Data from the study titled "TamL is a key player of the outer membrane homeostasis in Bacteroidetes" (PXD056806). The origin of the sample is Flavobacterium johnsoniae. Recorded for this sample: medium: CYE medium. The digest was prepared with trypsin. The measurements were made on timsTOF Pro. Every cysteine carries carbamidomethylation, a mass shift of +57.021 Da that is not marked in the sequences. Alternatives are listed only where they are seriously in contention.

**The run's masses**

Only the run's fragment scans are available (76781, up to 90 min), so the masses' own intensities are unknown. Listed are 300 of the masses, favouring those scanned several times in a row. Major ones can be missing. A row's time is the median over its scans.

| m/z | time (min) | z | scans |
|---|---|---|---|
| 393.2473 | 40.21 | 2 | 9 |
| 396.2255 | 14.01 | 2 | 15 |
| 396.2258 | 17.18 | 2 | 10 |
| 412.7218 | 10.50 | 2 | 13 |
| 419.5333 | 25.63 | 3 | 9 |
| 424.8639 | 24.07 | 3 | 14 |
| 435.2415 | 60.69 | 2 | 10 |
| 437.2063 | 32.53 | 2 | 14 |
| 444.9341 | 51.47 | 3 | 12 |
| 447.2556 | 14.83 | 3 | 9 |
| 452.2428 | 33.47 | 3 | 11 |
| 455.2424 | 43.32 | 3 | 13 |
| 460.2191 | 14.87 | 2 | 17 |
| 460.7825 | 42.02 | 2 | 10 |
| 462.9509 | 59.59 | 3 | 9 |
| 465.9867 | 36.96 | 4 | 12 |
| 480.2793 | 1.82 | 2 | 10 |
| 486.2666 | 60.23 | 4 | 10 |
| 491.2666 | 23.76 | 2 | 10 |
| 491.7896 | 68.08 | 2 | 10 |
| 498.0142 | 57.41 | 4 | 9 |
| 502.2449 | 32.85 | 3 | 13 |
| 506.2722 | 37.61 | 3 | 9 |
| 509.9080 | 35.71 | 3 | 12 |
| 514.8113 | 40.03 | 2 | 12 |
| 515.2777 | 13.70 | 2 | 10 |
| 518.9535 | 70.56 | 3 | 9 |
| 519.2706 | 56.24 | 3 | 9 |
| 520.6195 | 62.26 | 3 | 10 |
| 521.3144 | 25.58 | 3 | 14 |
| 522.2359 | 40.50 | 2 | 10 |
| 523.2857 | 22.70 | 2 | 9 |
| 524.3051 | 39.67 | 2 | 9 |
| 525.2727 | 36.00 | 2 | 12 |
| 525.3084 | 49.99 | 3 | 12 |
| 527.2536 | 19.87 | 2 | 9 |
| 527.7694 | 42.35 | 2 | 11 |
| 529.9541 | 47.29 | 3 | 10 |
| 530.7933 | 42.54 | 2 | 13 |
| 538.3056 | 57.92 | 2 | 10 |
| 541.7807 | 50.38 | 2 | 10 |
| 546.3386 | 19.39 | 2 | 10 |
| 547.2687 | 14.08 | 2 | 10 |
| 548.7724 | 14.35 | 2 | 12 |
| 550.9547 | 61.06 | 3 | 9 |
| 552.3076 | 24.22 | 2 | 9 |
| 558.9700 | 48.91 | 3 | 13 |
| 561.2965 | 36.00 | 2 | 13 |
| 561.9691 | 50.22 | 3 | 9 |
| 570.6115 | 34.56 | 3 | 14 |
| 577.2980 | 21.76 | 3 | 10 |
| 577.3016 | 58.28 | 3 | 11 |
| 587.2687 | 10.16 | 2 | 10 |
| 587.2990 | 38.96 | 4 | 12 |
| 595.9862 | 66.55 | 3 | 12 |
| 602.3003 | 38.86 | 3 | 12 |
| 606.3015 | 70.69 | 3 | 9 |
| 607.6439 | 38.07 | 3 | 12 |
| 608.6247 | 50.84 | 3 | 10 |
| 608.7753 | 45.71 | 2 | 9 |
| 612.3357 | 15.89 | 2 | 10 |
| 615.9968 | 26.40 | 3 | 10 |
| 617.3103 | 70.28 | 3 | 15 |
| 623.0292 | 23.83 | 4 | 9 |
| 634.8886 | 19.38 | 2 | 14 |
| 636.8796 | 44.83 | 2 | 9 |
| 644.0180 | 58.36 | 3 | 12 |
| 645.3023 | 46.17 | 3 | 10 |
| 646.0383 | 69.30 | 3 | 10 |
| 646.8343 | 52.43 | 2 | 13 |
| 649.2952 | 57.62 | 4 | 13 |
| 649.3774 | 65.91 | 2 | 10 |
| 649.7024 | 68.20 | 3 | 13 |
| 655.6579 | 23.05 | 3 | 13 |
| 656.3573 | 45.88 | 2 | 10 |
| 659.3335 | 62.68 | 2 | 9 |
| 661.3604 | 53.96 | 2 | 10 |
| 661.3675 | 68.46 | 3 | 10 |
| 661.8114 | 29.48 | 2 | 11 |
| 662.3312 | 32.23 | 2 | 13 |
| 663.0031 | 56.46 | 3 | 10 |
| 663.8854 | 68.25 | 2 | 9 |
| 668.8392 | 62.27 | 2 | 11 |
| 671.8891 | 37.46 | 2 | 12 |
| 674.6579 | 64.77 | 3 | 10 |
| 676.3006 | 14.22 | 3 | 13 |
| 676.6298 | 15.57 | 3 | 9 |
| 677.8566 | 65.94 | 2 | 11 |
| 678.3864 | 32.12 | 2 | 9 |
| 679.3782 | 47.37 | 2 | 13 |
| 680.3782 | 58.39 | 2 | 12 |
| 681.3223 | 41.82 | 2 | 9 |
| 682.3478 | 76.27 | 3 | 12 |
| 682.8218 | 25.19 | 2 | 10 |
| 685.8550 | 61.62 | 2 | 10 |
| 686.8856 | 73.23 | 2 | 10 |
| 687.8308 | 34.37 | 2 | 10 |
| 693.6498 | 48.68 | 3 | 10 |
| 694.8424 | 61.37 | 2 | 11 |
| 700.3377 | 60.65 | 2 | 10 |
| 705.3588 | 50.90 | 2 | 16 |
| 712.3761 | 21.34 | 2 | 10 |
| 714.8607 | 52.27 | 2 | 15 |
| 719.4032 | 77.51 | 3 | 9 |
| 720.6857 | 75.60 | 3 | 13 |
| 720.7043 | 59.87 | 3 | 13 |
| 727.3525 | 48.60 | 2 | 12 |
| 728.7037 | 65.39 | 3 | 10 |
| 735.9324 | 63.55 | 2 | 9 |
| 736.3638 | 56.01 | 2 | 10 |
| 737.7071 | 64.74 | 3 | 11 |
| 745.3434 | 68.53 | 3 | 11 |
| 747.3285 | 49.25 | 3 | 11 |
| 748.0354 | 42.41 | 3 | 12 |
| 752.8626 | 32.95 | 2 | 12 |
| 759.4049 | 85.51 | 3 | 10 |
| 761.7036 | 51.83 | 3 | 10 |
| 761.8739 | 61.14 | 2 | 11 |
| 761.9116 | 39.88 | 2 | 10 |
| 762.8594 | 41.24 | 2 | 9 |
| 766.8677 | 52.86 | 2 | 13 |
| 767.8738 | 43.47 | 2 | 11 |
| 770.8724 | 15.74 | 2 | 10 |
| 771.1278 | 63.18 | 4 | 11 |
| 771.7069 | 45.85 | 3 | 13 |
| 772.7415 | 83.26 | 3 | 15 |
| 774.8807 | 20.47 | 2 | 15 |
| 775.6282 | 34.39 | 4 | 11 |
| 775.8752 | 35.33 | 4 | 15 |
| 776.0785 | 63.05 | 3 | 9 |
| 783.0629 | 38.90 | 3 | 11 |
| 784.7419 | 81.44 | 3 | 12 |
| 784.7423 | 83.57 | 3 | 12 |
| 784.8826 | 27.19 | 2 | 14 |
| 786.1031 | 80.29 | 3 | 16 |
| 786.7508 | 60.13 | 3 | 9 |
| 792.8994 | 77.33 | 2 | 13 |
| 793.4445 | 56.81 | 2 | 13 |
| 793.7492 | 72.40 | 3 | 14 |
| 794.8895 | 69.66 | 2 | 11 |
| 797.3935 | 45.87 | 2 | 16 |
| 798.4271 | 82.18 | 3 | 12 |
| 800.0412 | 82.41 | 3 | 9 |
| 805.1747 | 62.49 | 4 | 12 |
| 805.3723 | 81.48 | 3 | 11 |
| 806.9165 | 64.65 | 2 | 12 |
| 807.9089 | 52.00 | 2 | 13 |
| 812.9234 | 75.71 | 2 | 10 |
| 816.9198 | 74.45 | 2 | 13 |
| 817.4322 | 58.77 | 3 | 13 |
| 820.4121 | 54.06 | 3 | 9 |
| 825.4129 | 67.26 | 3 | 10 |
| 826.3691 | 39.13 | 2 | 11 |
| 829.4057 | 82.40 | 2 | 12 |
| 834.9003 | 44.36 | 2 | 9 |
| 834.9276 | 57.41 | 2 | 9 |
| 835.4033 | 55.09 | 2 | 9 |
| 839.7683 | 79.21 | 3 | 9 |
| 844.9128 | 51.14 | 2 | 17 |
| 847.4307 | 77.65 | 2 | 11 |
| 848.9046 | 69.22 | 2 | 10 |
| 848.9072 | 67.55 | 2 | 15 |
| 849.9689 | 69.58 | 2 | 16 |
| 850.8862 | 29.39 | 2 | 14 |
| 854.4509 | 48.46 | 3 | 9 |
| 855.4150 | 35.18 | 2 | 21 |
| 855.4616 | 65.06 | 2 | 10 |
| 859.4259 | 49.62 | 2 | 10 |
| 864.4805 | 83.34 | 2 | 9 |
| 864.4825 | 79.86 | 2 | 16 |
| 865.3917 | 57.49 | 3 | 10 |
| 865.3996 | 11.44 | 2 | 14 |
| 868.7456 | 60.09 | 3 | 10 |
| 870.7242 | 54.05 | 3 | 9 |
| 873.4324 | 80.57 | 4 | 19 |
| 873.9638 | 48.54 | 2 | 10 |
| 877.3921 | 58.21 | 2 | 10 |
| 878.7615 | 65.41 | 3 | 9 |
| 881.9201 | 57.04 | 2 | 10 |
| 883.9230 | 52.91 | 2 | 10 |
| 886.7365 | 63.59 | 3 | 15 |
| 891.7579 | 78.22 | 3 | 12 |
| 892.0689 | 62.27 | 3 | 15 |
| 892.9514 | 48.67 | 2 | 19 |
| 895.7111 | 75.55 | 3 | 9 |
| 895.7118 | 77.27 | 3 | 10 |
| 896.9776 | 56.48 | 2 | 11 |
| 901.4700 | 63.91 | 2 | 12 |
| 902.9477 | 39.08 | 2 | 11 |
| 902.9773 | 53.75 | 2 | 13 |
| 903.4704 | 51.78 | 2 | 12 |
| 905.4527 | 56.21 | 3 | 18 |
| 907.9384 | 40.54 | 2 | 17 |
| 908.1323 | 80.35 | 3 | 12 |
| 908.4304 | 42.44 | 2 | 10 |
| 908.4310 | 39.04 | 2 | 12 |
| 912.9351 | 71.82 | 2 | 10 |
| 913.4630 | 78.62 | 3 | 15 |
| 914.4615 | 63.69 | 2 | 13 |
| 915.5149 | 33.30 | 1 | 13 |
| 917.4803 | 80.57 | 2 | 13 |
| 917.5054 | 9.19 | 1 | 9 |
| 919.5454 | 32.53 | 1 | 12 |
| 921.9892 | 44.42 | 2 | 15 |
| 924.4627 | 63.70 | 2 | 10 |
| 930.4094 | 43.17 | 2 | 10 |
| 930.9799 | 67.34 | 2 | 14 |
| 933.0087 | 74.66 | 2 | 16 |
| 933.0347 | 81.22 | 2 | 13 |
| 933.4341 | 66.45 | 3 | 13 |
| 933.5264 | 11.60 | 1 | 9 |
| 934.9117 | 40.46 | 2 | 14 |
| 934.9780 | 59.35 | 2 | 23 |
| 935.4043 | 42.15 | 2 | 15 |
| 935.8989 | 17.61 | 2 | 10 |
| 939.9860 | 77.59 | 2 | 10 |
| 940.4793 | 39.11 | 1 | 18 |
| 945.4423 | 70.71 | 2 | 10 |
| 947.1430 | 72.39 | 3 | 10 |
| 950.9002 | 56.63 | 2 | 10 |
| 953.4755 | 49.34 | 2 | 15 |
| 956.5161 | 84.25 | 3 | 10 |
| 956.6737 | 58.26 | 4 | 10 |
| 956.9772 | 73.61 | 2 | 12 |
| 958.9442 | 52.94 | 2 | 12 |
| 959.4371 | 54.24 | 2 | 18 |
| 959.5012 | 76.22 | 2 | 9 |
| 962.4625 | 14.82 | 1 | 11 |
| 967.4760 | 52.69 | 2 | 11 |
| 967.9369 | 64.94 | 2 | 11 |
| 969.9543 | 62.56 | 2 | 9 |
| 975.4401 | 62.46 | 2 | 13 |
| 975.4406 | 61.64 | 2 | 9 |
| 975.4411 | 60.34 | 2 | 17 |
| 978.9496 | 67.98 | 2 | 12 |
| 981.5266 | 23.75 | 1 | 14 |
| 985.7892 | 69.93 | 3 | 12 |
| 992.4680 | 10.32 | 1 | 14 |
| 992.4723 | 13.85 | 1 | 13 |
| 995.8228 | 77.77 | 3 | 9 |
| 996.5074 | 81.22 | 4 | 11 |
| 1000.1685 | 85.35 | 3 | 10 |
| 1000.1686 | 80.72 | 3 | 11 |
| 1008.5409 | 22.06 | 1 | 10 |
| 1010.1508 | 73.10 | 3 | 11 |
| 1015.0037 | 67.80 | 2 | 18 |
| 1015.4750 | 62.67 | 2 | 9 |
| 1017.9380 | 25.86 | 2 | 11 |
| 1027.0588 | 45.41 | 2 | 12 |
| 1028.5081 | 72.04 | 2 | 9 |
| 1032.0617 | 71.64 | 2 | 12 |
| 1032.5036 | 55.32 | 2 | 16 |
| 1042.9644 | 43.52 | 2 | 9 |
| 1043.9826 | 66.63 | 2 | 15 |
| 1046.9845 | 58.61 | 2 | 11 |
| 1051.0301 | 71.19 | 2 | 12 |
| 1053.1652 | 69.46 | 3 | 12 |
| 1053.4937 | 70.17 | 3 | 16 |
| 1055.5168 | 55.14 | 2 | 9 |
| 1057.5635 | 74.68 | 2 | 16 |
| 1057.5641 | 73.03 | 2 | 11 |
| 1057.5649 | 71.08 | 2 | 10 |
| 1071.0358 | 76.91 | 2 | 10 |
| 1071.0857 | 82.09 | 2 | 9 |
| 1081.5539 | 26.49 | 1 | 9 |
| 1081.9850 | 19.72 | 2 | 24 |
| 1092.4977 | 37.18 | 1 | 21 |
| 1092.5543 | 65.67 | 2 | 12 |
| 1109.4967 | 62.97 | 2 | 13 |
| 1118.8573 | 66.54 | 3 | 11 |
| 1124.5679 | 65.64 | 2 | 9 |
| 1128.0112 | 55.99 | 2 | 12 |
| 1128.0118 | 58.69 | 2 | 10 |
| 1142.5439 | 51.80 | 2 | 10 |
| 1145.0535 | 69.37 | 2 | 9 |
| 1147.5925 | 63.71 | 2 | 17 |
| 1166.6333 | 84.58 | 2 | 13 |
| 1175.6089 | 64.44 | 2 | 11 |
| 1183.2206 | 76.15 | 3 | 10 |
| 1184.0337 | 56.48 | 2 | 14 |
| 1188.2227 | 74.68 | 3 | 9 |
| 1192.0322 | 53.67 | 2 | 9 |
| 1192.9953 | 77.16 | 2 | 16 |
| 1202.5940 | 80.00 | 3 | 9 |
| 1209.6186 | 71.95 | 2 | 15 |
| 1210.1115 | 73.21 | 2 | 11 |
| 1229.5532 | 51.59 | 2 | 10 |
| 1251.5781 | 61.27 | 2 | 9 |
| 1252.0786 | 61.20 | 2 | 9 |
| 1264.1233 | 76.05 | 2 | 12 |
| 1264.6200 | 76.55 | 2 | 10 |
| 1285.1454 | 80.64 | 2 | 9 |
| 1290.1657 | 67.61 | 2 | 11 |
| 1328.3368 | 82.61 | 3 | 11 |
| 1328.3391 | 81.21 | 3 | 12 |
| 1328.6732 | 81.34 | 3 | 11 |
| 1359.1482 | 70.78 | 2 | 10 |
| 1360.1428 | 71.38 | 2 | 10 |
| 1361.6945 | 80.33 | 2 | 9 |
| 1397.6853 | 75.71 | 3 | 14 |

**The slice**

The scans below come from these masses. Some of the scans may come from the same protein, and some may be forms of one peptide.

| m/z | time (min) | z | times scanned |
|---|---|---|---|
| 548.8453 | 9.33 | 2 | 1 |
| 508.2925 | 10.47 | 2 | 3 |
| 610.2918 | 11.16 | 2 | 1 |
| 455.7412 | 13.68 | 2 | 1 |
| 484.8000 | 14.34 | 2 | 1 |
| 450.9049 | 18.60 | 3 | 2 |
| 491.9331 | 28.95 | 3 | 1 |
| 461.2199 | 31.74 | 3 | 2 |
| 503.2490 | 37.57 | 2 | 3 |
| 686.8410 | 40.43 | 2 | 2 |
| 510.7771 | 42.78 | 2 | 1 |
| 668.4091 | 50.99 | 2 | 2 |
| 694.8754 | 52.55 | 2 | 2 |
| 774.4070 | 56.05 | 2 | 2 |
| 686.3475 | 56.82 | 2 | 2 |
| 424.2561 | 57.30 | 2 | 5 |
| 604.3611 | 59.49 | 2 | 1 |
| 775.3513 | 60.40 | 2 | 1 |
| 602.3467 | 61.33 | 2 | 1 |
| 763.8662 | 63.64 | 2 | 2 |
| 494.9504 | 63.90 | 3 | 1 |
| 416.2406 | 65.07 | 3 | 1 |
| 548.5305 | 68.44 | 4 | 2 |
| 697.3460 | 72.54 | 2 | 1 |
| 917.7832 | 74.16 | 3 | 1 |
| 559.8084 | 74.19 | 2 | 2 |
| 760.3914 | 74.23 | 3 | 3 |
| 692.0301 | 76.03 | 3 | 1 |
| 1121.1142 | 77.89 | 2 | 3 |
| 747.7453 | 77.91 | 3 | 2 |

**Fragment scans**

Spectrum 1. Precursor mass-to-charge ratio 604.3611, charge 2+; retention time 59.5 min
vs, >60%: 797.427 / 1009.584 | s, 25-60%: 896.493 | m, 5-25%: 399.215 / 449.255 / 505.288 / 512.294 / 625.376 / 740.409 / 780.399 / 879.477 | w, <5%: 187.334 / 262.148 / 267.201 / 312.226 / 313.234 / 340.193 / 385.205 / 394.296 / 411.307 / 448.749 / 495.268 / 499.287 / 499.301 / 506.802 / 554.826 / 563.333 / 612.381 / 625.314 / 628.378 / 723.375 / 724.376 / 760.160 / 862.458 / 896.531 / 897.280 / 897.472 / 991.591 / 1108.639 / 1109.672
Likeliest peptide: VVIVGDILHSR
Reliability: 0.99
Not ruled out: none
Interpreted peaks: {"y7": 797.427, "y9": 1009.584, "y8": 896.493, "y4": 512.294, "y5": 625.376, "y9^2+": 505.288, "y3": 399.215, "y6": 740.409, "y7-NH3": 780.399, "y8-NH3": 879.477, "b3": 312.226, "y2": 262.148, "y8^2+": 448.749, "int IVGD": 385.205, "y10^2+": 554.826, "y4-NH3": 495.268, "y6-NH3": 723.375, "y10": 1108.639}

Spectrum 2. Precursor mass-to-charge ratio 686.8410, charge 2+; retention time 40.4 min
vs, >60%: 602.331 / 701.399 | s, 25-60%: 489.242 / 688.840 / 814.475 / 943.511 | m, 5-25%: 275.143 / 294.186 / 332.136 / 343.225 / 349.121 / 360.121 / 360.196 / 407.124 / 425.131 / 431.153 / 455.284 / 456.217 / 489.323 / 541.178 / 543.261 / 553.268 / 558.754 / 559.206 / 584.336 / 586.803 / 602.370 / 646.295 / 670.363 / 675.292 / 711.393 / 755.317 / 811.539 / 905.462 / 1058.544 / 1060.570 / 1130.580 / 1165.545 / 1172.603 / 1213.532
Likeliest peptide: AENDELVLENAR
Reliability: 0.99
Not ruled out: none
Interpreted peaks: {"y5": 602.331, "y6": 701.399, "y4": 489.242, "y7": 814.475, "y8": 943.511, "y10": 1172.603, "y9": 1058.544, "y3": 360.196, "b5": 559.206, "y10^2+": 586.803}

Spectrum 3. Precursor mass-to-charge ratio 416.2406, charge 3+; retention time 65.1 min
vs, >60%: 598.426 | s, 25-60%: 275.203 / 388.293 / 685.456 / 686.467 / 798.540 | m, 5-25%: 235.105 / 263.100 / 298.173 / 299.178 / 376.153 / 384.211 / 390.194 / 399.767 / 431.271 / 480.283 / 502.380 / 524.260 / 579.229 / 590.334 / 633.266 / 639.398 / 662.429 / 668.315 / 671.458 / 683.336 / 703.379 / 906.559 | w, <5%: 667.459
Likeliest peptide: DFADLSPLIKK
Reliability: 0.99
Not ruled out: none
Interpreted peaks: {"y5": 598.426, "y6": 685.456, "y7": 798.540, "y3": 388.293, "y2": 275.203, "b2": 263.100, "int LSP": 298.173, "y7^2+": 399.767, "a2": 235.105}

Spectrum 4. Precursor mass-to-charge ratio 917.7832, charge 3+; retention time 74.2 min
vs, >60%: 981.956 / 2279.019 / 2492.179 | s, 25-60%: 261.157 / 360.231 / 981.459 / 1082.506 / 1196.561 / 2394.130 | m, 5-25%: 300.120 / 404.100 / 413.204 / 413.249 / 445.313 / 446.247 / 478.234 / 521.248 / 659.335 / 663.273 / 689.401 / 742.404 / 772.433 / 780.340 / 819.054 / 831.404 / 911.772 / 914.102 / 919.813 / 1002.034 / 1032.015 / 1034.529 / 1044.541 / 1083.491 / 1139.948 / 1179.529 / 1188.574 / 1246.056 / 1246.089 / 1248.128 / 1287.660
Likeliest peptide: IFVIDTTPFSDDEDLPADEQKDLK
Reliability: 0.90
Not ruled out: none
Interpreted peaks: {"y20": 2279.019, "y17^2+ isotope": 981.956, "b22": 2492.179, "b3": 360.231, "y19^2+": 1082.506, "y17^2+": 981.459, "y21^2+": 1196.561, "b2": 261.157, "y22^2+": 1246.089, "b7-H2O": 772.433, "b6": 689.401, "y6-H2O": 742.404, "prec-H2O^3+": 911.772}

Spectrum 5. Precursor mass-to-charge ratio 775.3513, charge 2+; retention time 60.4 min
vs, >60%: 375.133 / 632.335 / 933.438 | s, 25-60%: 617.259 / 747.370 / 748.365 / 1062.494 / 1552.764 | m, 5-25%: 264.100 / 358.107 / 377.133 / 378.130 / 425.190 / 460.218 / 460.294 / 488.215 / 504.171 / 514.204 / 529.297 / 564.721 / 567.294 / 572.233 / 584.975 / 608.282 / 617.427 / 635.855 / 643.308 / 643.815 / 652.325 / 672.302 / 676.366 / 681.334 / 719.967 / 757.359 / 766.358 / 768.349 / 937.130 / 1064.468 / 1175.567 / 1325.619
Likeliest peptide: MDQIEWDGDTALR
Reliability: 0.99
Not ruled out: none
Interpreted peaks: {"b3": 375.133, "y8": 933.438, "y6": 632.335, "y9": 1062.494, "y7": 747.370, "b5": 617.259, "y10": 1175.567, "b4": 488.215, "y11-NH3^2+": 643.815, "a4": 460.218, "y11-H2O^2+": 643.308, "y11^2+": 652.325, "y4": 460.294, "b3-NH3": 358.107, "prec-H2O^2+": 766.358}

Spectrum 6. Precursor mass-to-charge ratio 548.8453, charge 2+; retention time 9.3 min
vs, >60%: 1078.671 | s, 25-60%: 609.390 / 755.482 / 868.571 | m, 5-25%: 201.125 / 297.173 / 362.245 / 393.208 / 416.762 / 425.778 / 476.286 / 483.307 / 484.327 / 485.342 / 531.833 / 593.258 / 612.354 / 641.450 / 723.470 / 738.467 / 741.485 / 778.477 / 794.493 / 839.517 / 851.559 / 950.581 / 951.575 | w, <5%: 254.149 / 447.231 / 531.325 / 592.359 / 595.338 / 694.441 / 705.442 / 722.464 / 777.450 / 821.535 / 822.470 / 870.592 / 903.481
Likeliest peptide: EVINRPIKK
Reliability: 0.99
Not ruled out: none
Interpreted peaks: {"y7": 868.571, "y6": 755.482, "y7-NH3": 851.559, "a7": 794.493, "y8^2+": 484.327, "y6-NH3": 738.467, "y4": 485.342, "b5": 612.354, "y5": 641.450, "b8": 950.581, "a2": 201.125, "int VINR": 483.307, "b7": 822.470}

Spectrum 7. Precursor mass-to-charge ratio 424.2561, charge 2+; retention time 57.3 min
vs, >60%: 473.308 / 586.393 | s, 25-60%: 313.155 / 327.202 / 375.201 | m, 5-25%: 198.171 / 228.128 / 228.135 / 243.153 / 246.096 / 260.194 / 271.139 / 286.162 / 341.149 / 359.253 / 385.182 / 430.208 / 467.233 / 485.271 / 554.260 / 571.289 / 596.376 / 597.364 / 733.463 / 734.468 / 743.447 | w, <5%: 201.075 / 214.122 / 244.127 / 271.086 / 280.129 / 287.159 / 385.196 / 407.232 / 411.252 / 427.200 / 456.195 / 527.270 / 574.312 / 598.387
Likeliest peptide: NFINVLK
Reliability: 0.98
Not ruled out: none
Interpreted peaks: {"y5": 586.393, "y4": 473.308, "int INV": 327.202, "b3": 375.201, "y6": 733.463, "b5-NH3": 571.289, "y2": 260.194, "int IN": 228.135}

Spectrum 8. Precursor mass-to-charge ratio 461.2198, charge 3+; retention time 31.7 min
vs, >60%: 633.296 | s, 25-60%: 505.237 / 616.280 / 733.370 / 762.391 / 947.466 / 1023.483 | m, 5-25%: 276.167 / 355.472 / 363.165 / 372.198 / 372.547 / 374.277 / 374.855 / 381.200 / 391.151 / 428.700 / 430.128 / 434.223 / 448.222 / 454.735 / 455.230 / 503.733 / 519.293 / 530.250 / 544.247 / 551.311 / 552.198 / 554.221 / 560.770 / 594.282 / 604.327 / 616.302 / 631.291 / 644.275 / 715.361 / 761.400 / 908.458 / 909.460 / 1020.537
Likeliest peptide: NFPDFKQNDTR
Reliability: 0.99
Not ruled out: none
Interpreted peaks: {"y5": 633.296, "y8": 1023.483, "y4": 505.237, "y2": 276.167, "y6": 761.400, "y9^2+": 560.770, "y6^2+": 381.200, "y7^2+": 454.735, "y6-H2O^2+": 372.198, "y8-NH3^2+": 503.733, "y7": 908.458}

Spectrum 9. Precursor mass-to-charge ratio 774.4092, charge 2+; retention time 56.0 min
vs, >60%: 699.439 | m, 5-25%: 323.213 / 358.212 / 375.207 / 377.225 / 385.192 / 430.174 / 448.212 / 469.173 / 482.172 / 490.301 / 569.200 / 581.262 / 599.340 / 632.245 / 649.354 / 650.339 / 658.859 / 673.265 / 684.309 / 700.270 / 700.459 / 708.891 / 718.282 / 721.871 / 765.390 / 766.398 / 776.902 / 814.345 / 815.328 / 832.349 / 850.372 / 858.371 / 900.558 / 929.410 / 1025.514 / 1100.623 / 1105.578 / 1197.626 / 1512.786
Likeliest peptide: MTTNNSSIPILQTK
Reliability: 0.60
Not ruled out: none
Interpreted peaks: {"y6": 699.439, "y13^2+": 708.891, "b6-NH3": 632.245, "b4-H2O": 430.174, "y11-NH3": 1197.626, "prec-H2O^2+": 765.390, "y12-H2O^2+": 649.354, "y10": 1100.623, "y3-H2O": 358.212, "b8-NH3": 832.349, "b7-H2O": 718.282, "b9-NH3": 929.410}

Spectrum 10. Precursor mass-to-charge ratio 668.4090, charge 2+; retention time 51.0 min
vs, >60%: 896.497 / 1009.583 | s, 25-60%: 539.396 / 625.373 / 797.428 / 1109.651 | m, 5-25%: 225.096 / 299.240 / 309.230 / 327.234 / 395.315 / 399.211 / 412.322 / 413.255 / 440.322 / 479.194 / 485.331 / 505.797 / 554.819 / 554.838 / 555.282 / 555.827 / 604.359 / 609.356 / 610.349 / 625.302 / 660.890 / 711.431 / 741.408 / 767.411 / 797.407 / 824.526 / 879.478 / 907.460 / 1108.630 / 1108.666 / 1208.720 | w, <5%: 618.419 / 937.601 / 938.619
Relative to scan 1, this peptide measures about 128.10 Da heavier. Recurring here: scan 1's y3, y5, y7, y8, y9, y10 and y10^2+. Moved by the same mass: scan 1's b3 to 440.322 (b4 here).
Likeliest peptide: KVVIVGDILHSR
Reliability: 0.99
Not ruled out: none
Interpreted peaks: {"y8": 896.497, "y9": 1009.583, "y7": 797.428, "y5": 625.373, "b5": 539.396, "b4": 440.322, "b8": 824.526, "y10": 1108.630, "a3": 299.240, "int HS": 225.096, "y3": 399.211, "b3-H2O": 309.230, "y10^2+": 554.819, "b7": 711.431, "y11^2+": 604.359, "y8-NH3": 879.478, "b3": 327.234, "b9": 937.601}

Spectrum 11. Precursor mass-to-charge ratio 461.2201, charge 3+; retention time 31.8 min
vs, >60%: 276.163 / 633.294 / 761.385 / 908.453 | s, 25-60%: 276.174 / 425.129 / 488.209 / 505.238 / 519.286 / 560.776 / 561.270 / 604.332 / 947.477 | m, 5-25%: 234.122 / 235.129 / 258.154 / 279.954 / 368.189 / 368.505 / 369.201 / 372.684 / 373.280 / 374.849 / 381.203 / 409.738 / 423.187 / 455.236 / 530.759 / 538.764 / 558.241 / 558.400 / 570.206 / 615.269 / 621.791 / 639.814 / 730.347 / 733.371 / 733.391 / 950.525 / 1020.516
The same precursor as scan 8 and at about the same time. Shared peaks include that scan's y2, y4, y5, y6, y6^2+, y7 and y9^2+.
Likeliest peptide: NFPDFKQNDTR
Reliability: 0.99
Not ruled out: none
Interpreted peaks: {"y5": 633.294, "y6": 761.385, "y7": 908.453, "y2": 276.163, "y9^2+": 560.776, "y4": 505.238, "y4-NH3": 488.209, "a2": 234.122, "int PDFKQN": 730.347, "y6^2+": 381.203, "y6-NH3^2+": 372.684, "y2-H2O": 258.154}

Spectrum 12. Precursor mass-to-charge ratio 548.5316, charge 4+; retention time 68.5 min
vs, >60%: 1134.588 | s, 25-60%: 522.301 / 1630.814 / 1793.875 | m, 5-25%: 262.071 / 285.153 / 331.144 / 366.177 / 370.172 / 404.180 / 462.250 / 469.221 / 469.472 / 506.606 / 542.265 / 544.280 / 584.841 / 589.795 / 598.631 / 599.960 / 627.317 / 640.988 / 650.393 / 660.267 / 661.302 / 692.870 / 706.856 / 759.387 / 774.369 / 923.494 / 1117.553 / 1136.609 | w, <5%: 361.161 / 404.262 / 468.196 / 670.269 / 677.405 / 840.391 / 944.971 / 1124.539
Likeliest peptide: VANLYDMLHPNASDKFTVR
Reliability: 0.90
Not ruled out: none
Interpreted peaks: {"y10": 1134.588, "y15": 1793.875, "y14": 1630.814, "y4": 522.301, "y12^2+": 692.870, "y11-H2O^2+": 627.317, "y15^3+": 598.631, "y5": 650.393, "y8": 923.494, "y10-NH3": 1117.553, "y14^3+": 544.280, "b3": 285.153, "int PNAS": 370.172, "y8^2+": 462.250, "y16-H2O^2+": 944.971}

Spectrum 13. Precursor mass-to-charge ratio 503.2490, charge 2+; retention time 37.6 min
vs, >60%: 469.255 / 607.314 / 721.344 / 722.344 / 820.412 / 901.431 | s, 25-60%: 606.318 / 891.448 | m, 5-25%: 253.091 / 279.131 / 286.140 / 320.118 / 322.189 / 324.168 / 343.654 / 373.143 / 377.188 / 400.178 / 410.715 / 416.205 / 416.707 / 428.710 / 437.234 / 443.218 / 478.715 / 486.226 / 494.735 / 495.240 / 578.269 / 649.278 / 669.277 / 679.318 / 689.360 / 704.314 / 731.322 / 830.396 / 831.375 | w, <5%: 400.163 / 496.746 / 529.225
Likeliest peptide: NAVDHFFR
Reliability: 0.99
Not ruled out: none
Interpreted peaks: {"y6": 820.412, "y5": 721.344, "y3": 469.255, "y4": 606.318, "y7": 891.448, "prec-NH3^2+ isotope": 495.240, "prec-NH3^2+": 494.735, "y6^2+": 410.715, "y5-NH3": 704.314, "b7": 831.375, "y2": 322.189, "int AVD": 286.140, "b4": 400.178, "int DHF": 400.163}

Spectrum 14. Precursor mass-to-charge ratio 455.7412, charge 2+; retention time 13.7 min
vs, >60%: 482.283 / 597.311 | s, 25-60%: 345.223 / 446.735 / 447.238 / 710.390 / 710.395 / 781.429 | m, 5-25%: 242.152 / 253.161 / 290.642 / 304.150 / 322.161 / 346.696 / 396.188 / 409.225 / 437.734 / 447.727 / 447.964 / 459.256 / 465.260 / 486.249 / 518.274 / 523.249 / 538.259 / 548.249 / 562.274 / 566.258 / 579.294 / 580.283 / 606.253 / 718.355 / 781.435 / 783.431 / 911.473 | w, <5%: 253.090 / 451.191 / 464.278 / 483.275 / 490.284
Likeliest peptide: EALDHGLR
Reliability: 0.99
Not ruled out: none
Interpreted peaks: {"y5": 597.311, "y4": 482.283, "y3": 345.223, "prec-H2O^2+": 446.735, "y7": 781.429, "y6": 710.395, "y5-NH3": 580.283, "b5-H2O": 548.249, "y4-NH3": 465.260, "y6-H2O^2+": 346.696, "y5-NH3^2+": 290.642, "b5": 566.258, "a5": 538.259, "y5-H2O": 579.294, "b7-H2O": 718.355}

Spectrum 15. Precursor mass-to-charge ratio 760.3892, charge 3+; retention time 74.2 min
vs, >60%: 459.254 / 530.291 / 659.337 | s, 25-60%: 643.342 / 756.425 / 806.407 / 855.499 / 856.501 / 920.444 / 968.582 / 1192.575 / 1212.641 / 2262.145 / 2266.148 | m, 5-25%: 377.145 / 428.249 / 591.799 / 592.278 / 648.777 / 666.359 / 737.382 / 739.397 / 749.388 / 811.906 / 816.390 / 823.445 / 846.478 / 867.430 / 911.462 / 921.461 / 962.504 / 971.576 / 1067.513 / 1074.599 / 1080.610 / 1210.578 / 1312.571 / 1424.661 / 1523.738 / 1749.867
Likeliest peptide: AKESNIIVLEDFNFEAPNTK
Reliability: 0.99
Not ruled out: none
Interpreted peaks: {"y4": 459.254, "y6": 659.337, "y5": 530.291, "y7": 806.407, "b11": 1212.641, "b6": 643.342, "b7": 756.425, "y8": 920.444, "b9": 968.582, "b8": 855.499, "b8^2+": 428.249, "y9": 1067.513, "y12": 1424.661, "b15": 1749.867, "y13": 1523.738, "int DFN": 377.145, "b10-NH3": 1080.610, "b13^2+": 737.382, "b7-NH3": 739.397}

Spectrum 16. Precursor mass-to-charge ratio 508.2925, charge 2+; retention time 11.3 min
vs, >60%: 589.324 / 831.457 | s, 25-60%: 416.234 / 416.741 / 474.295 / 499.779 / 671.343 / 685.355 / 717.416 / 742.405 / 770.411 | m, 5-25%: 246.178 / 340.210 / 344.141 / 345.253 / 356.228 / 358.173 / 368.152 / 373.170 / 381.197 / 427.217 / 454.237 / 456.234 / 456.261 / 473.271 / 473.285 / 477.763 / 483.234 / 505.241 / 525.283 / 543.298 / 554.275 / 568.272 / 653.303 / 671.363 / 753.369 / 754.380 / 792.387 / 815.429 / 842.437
Likeliest peptide: ALNKDEVVK
Reliability: 0.99
Not ruled out: none
Interpreted peaks: {"y5": 589.324, "y7": 831.457, "b7": 770.411, "y6": 717.416, "y7^2+": 416.234, "y4": 474.295, "prec-NH3^2+": 499.779, "b6": 671.343, "y2": 246.178, "int NKD": 358.173, "b7-NH3": 753.369, "y3": 345.253}

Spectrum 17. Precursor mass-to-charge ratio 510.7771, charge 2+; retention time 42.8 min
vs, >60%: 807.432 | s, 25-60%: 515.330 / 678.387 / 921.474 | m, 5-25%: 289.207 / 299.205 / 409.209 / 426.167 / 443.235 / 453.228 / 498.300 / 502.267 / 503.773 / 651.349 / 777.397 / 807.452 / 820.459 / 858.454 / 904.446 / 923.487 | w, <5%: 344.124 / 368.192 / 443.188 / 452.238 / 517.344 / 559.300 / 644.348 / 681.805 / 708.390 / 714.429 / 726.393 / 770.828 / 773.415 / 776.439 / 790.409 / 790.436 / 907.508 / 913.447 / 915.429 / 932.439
Likeliest peptide: VNEYLNLR
Reliability: 0.99
Not ruled out: none
Interpreted peaks: {"y6": 807.432, "y5": 678.387, "y4": 515.330, "y7": 921.474, "y7-NH3": 904.446, "prec-NH3^2+": 502.267, "y4-NH3": 498.300, "y7-H2O^2+": 452.238, "y6-NH3": 790.409}

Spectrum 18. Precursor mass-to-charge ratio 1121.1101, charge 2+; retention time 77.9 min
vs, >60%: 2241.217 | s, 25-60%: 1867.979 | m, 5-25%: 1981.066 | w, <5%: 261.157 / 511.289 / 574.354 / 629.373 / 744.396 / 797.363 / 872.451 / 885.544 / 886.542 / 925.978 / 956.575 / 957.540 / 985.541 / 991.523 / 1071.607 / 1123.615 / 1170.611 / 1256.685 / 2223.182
Likeliest peptide: FLLPASDQLNADAPITLNSLK
Reliability: 0.99
Not ruled out: none
Interpreted peaks: {"prec": 2241.217, "y18": 1867.979, "y19": 1981.066, "y12": 1256.685, "y9": 956.575, "y8": 885.544, "b8": 872.451, "b6": 629.373, "y18-NH3^2+": 925.978, "y5": 574.354, "y10": 1071.607, "b9": 985.541, "b2": 261.157, "b11": 1170.611, "b7": 744.396, "a9": 957.540}

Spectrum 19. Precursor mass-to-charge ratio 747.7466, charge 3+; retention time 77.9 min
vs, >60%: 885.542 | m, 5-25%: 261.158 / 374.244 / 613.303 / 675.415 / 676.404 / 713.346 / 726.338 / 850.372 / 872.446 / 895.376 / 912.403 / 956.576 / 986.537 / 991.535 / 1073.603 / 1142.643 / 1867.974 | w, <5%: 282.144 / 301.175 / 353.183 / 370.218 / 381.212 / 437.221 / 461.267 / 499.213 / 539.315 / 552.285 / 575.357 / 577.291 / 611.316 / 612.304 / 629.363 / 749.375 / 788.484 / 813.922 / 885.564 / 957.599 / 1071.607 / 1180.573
Same neutral mass as scan 18, at another charge and at about the same time. The peaks in common include that scan's b2, b6, b8, y8, y9, y10 and y18.
Likeliest peptide: FLLPASDQLNADAPITLNSLK
Reliability: 0.99
Not ruled out: none
Interpreted peaks: {"y8": 885.542, "y18": 1867.974, "y9": 956.576, "b2": 261.158, "b3": 374.244, "y6": 675.415, "y11": 1142.643, "b8": 872.446, "y10": 1071.607, "y7": 788.484, "y4": 461.267, "int PASDQ": 499.213, "int PITLN": 539.315, "b6": 629.363}

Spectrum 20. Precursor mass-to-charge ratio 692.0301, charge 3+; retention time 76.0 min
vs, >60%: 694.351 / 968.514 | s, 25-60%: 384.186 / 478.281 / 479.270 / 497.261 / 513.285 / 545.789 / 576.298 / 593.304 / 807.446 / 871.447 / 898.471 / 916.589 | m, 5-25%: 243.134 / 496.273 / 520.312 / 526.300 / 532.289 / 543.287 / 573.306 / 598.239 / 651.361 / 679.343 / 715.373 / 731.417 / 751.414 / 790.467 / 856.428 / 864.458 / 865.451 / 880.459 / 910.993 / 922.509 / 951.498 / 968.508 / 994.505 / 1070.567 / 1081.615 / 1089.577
Likeliest peptide: ESGKIPGVEALEGITDVGFR
Reliability: 0.90
Not ruled out: none
Interpreted peaks: {"y6": 694.351, "y7": 807.446, "y4": 478.281, "y5": 593.304, "y9^2+": 497.261, "b4-H2O": 384.186, "y8": 864.458, "b11-H2O^2+": 532.289, "b10": 968.508, "y10-NH3": 1089.577}

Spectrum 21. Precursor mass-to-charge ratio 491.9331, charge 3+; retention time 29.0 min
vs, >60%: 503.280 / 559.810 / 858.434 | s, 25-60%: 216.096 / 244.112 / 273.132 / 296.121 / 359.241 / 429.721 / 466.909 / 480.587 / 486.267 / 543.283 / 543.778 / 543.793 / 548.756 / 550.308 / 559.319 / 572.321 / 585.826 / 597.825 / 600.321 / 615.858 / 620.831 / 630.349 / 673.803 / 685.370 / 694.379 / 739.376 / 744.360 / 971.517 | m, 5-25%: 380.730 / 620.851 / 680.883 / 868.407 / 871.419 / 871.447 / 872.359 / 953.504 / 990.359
Likeliest peptide: SKDREELINLEK
Reliability: 0.90
Not ruled out: none
Interpreted peaks: {"b7": 858.434, "y4": 503.280, "y9^2+": 572.321, "b9^2+": 543.283, "b8^2+": 486.267, "b7^2+": 429.721, "y11-NH3^2+": 685.370, "b8": 971.517, "y10-H2O^2+": 620.831, "b8-H2O": 953.504}

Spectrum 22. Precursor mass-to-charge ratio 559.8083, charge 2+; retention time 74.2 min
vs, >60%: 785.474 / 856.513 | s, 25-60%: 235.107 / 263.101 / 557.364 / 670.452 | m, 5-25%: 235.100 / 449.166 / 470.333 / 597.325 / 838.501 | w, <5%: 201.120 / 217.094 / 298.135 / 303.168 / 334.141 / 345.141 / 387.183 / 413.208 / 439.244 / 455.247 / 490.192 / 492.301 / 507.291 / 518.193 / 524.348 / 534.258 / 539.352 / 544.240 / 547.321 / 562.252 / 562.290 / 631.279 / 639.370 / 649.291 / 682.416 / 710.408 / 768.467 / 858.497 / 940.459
Against scan 3, the neutral mass is about 128.10 Da lighter. Shared peaks include that scan's b2. Moved by the same mass: scan 3's y5 to 470.333 (y4 here), y6 to 557.364 (y5 here), y7 to 670.452 (y6 here).
Likeliest peptide: DFADLSPLIK
Reliability: 0.99
Not ruled out: none
Interpreted peaks: {"y8": 856.513, "y7": 785.474, "a2": 235.107, "y5": 557.364, "y6": 670.452, "b2": 263.101, "y4": 470.333, "b4": 449.166, "y8-H2O": 838.501, "y5-H2O": 539.352, "b6": 649.291, "b5": 562.252, "b3": 334.141, "a5": 534.258, "b5-H2O": 544.240, "b6-H2O": 631.279}

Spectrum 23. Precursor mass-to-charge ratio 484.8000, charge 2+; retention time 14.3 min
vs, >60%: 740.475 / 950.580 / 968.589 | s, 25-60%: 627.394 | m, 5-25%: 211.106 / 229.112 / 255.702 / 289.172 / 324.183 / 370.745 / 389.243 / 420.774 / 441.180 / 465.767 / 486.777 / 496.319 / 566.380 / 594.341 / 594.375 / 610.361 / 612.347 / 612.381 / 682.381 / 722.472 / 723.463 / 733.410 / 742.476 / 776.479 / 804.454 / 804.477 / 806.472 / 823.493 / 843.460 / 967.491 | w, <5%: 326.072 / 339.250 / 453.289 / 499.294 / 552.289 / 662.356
Against scan 6, the neutral mass is about 128.09 Da lighter. The peaks in common include scan 6's b5. Shifted by that mass: that scan's y6 to 627.394 (y5 here), y7 to 740.475 (y6 here).
Likeliest peptide: EVINRPIK
Reliability: 0.90
Not ruled out: none
Interpreted peaks: {"y6": 740.475, "prec": 968.589, "y5": 627.394, "b5": 612.347, "b5-H2O": 594.341, "b7-H2O": 804.477, "y6-NH3": 723.463, "y4-NH3": 496.319, "b2-H2O": 211.106, "y5-NH3": 610.361, "y6^2+": 370.745}

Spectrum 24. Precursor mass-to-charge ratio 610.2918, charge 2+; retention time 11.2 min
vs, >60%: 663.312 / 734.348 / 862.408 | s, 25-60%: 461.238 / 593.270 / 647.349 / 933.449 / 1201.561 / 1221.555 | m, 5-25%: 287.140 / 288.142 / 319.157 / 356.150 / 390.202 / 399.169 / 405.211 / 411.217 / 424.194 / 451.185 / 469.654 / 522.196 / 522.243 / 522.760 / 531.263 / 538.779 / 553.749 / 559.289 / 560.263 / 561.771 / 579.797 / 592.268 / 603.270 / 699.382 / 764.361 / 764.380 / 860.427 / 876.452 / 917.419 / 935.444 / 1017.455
Likeliest peptide: TGQAQAAMAADGK
Reliability: 0.99
Not ruled out: none
Interpreted peaks: {"y7": 663.312, "y9": 862.408, "y8": 734.348, "y10": 933.449, "y5": 461.238, "y3": 319.157, "y6": 592.268, "y4": 390.202, "y11^2+": 531.263, "y11-H2O^2+": 522.243, "b3": 287.140}

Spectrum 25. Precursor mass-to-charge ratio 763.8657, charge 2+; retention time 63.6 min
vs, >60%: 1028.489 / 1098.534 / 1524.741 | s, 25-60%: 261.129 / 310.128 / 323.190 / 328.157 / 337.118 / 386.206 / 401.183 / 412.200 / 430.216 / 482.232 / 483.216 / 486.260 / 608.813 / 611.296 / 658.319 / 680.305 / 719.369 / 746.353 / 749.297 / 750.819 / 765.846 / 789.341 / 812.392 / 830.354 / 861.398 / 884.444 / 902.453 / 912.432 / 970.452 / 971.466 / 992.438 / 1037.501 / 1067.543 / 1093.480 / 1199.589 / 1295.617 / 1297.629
Likeliest peptide: NVNTAGSADFIDFR
Reliability: 0.90
Not ruled out: none
Interpreted peaks: {"y10": 1098.534, "b5-H2O": 482.232, "y11": 1199.589, "b5-NH3": 483.216, "b9": 830.354, "b3": 328.157, "y6": 812.392, "y8": 970.452, "y12-H2O": 1295.617}

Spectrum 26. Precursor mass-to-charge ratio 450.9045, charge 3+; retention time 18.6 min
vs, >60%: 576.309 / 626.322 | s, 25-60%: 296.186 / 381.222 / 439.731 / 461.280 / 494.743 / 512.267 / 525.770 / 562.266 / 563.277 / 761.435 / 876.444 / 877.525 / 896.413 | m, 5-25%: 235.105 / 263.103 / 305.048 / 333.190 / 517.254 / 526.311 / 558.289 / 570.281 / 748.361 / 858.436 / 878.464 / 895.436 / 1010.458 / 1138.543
Likeliest peptide: VLDFN[Deamidated]GKDTGRK
Reliability: 0.98
Not ruled out: none
Interpreted peaks: {"y5": 576.309, "y11^2+": 626.322, "y4": 461.280, "y7": 761.435, "y9^2+": 512.267, "y7^2+": 381.222, "y8": 876.444, "int DF": 263.103, "y10": 1138.543, "y5-H2O": 558.289, "y8-H2O": 858.436}

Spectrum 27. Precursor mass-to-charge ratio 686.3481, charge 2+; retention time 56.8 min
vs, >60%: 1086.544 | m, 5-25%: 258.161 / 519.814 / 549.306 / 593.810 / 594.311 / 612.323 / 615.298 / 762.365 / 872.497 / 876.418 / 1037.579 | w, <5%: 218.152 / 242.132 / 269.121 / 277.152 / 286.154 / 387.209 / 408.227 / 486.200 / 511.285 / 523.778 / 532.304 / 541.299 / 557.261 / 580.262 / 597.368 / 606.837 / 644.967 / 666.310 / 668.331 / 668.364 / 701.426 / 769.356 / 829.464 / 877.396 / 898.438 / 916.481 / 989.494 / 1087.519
Likeliest peptide: WVPLNDDLSNAK
Reliability: 0.99
Not ruled out: none
Interpreted peaks: {"y10": 1086.544, "a2": 258.161, "y7": 762.365, "y8": 876.418, "y5": 532.304, "b2": 286.154, "y9": 989.494, "int PLNDDL": 668.331, "y2": 218.152}

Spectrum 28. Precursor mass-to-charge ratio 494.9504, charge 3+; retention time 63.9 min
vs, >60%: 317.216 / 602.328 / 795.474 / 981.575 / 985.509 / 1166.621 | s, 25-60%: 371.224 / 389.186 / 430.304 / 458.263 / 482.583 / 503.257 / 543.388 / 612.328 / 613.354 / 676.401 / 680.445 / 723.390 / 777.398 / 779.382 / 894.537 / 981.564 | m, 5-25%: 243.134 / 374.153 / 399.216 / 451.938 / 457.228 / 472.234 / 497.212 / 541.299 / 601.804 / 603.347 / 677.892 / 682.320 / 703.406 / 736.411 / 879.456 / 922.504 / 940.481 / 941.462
Likeliest peptide: MKELSVDHLLGIK
Reliability: 0.99
Not ruled out: none
Interpreted peaks: {"y9": 981.575, "b10": 1166.621, "y7": 795.474, "y3": 317.216, "int KELS": 458.263, "y4": 430.304, "b3": 389.186, "y12^2+": 676.401, "y8": 894.537, "y5": 543.388, "y6": 680.445, "b11^2+": 612.328, "int EL": 243.134, "y11-H2O^2+": 603.347}

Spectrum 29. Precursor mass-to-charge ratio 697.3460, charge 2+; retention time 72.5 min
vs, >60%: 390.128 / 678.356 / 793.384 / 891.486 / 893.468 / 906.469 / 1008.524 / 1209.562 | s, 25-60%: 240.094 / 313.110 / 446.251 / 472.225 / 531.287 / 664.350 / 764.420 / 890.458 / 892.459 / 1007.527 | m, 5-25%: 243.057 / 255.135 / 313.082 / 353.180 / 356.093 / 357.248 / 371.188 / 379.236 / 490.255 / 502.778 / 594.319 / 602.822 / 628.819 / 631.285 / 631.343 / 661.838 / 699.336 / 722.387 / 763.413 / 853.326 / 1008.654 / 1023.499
Likeliest peptide: AIADMEVCFIPK
Reliability: 0.99
Not ruled out: none
Interpreted peaks: {"y10": 1209.562, "y5": 664.350, "y7": 892.459, "b4": 371.188, "b6": 631.285, "y3": 357.248, "y8": 1023.499, "y6": 763.413, "b4-H2O": 353.180, "y11^2+": 661.838}

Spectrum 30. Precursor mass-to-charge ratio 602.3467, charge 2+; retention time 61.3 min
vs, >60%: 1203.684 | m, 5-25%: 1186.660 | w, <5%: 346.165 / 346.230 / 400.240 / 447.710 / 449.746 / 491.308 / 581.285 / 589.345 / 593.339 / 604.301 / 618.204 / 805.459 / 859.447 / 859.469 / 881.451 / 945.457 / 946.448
Likeliest peptide: RLEFALEGIR
Reliability: 0.60
Not ruled out: none
Interpreted peaks: {"prec": 1203.684, "b7": 859.469, "b8-H2O^2+": 449.746, "prec-H2O^2+": 593.339, "y7": 805.459}

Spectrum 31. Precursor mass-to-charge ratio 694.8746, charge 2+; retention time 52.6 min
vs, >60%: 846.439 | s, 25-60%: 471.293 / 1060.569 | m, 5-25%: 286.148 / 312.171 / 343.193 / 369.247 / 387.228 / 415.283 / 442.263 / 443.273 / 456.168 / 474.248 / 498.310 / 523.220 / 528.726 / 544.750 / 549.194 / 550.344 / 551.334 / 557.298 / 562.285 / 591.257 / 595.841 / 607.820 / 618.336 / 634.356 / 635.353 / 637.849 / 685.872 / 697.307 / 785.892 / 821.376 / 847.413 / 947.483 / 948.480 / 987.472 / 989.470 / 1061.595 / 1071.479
Likeliest peptide: VGTAITPDYPNLK
Reliability: 0.90
Not ruled out: none
Interpreted peaks: {"y7": 846.439, "y9": 1060.569, "y4": 471.293, "b5": 442.263, "y8^2+": 474.248, "y8": 947.483, "y11-H2O^2+": 607.820, "y10-H2O^2+": 557.298, "y5": 634.356, "prec-H2O^2+": 685.872}

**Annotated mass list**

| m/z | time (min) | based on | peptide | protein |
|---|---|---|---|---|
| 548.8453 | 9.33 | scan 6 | EVINRPIKK | pyrB |
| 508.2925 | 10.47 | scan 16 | ALNKDEVVK | cAMP-binding domain of CRP or a regulatory subunit of cAMP-dependent protein kinases (A0A1M5P8Y2) |
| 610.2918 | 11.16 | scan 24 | TGQAQAAMAADGK | Starch-binding associating with outer membrane (A0A1M5M536) |
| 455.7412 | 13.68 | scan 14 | EALDHGLR | Uroporphyrinogen-III synthase (A0A1M7EYF5) |
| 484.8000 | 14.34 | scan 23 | EVINRPIK | pyrB |
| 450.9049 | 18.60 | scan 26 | VLDFN[Deamidated]GKDTGRK | rplD |
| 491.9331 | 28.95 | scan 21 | SKDREELINLEK | Cell shape-determining protein MreC (A0A1M5GN29) |
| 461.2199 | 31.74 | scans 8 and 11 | NFPDFKQNDTR | Uroporphyrinogen-III synthase (A0A1M7EYF5) |
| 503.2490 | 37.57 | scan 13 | NAVDHFFR | Uroporphyrinogen-III synthase (A0A1M7EYF5) |
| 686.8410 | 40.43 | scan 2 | AENDELVLENAR | Cell shape-determining protein MreC (A0A1M5GN29) |
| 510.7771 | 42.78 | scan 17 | VNEYLNLR | Cell shape-determining protein MreC (A0A1M5GN29) |
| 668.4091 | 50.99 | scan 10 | KVVIVGDILHSR | pyrB |
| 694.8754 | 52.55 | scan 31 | VGTAITPDYPNLK | def |
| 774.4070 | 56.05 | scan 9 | MTTNNSSIPILQTK (uncertain) | Acyltransferase 3 (A5FAG1), if the peptide is right |
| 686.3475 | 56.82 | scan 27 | WVPLNDDLSNAK | pgl |
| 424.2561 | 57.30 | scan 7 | NFINVLK | rplD |
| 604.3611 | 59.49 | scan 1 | VVIVGDILHSR | pyrB |
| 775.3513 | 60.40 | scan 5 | MDQIEWDGDTALR | RagB/SusD domain protein (A5FLV9) |
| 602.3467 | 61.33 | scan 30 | RLEFALEGIR (uncertain) | RagB/SusD domain protein (A5FLV9), if the peptide is right |
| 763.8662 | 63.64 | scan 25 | NVNTAGSADFIDFR | Fibronectin, type III domain protein (A5FNJ9) |
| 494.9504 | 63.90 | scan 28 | MKELSVDHLLGIK | pyrB |
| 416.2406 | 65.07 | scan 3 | DFADLSPLIKK | Uroporphyrinogen-III synthase (A0A1M7EYF5) |
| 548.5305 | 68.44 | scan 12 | VANLYDMLHPNASDKFTVR | Alkyl hydroperoxide reductase subunit AhpC (Peroxiredoxin) (A0A1M5JLQ9) |
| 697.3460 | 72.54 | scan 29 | AIADMEVCFIPK | cAMP-binding domain of CRP or a regulatory subunit of cAMP-dependent protein kinases (A0A1M5P8Y2) |
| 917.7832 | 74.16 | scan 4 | IFVIDTTPFSDDEDLPADEQKDLK | def |
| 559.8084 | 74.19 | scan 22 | DFADLSPLIK | Uroporphyrinogen-III synthase (A0A1M7EYF5) |
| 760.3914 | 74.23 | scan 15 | AKESNIIVLEDFNFEAPNTK | rplD |
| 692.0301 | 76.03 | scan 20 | ESGKIPGVEALEGITDVGFR | gldH |
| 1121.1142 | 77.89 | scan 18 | FLLPASDQLNADAPITLNSLK | Uroporphyrinogen-III synthase (A0A1M7EYF5) |
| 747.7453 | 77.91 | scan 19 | FLLPASDQLNADAPITLNSLK | Uroporphyrinogen-III synthase (A0A1M7EYF5) |

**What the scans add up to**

- Scans 1, 6, 10, 23 and 28: 5 peptides of Aspartate carbamoyltransferase catalytic subunit (pyrB, A5FB79). These scans cover residues 1-13, 32-40 and 159-170 of its 308 residues.
- Scans 2, 17 and 21: 3 peptides of Cell shape-determining protein MreC (SAMN05444388_101485, A0A1M5GN29). These scans cover residues 57-76 and 258-269 of its 276 residues.
- Scans 3, 8, 11, 13, 14, 18, 19 and 22: 6 peptides of Uroporphyrinogen-III synthase (SAMN05444388_11178, A0A1M7EYF5). These scans cover residues 66-73, 116-126, 132-152, 193-203 and 214-221 of its 249 residues.
- Scans 4 and 31: 2 peptides of Peptide deformylase (def, A5FGV5). These scans cover residues 16-28 and 57-80 of its 196 residues.
- Scans 7, 15 and 26: 3 peptides of Large ribosomal subunit protein uL4 (rplD, A5FMY0). These scans cover residues 5-16 and 118-144 of its 209 residues.
- Scans 16 and 29: 2 peptides of cAMP-binding domain of CRP or a regulatory subunit of cAMP-dependent protein kinases (SAMN05444388_105278, A0A1M5P8Y2). These scans cover residues 17-25 and 99-110 of its 226 residues.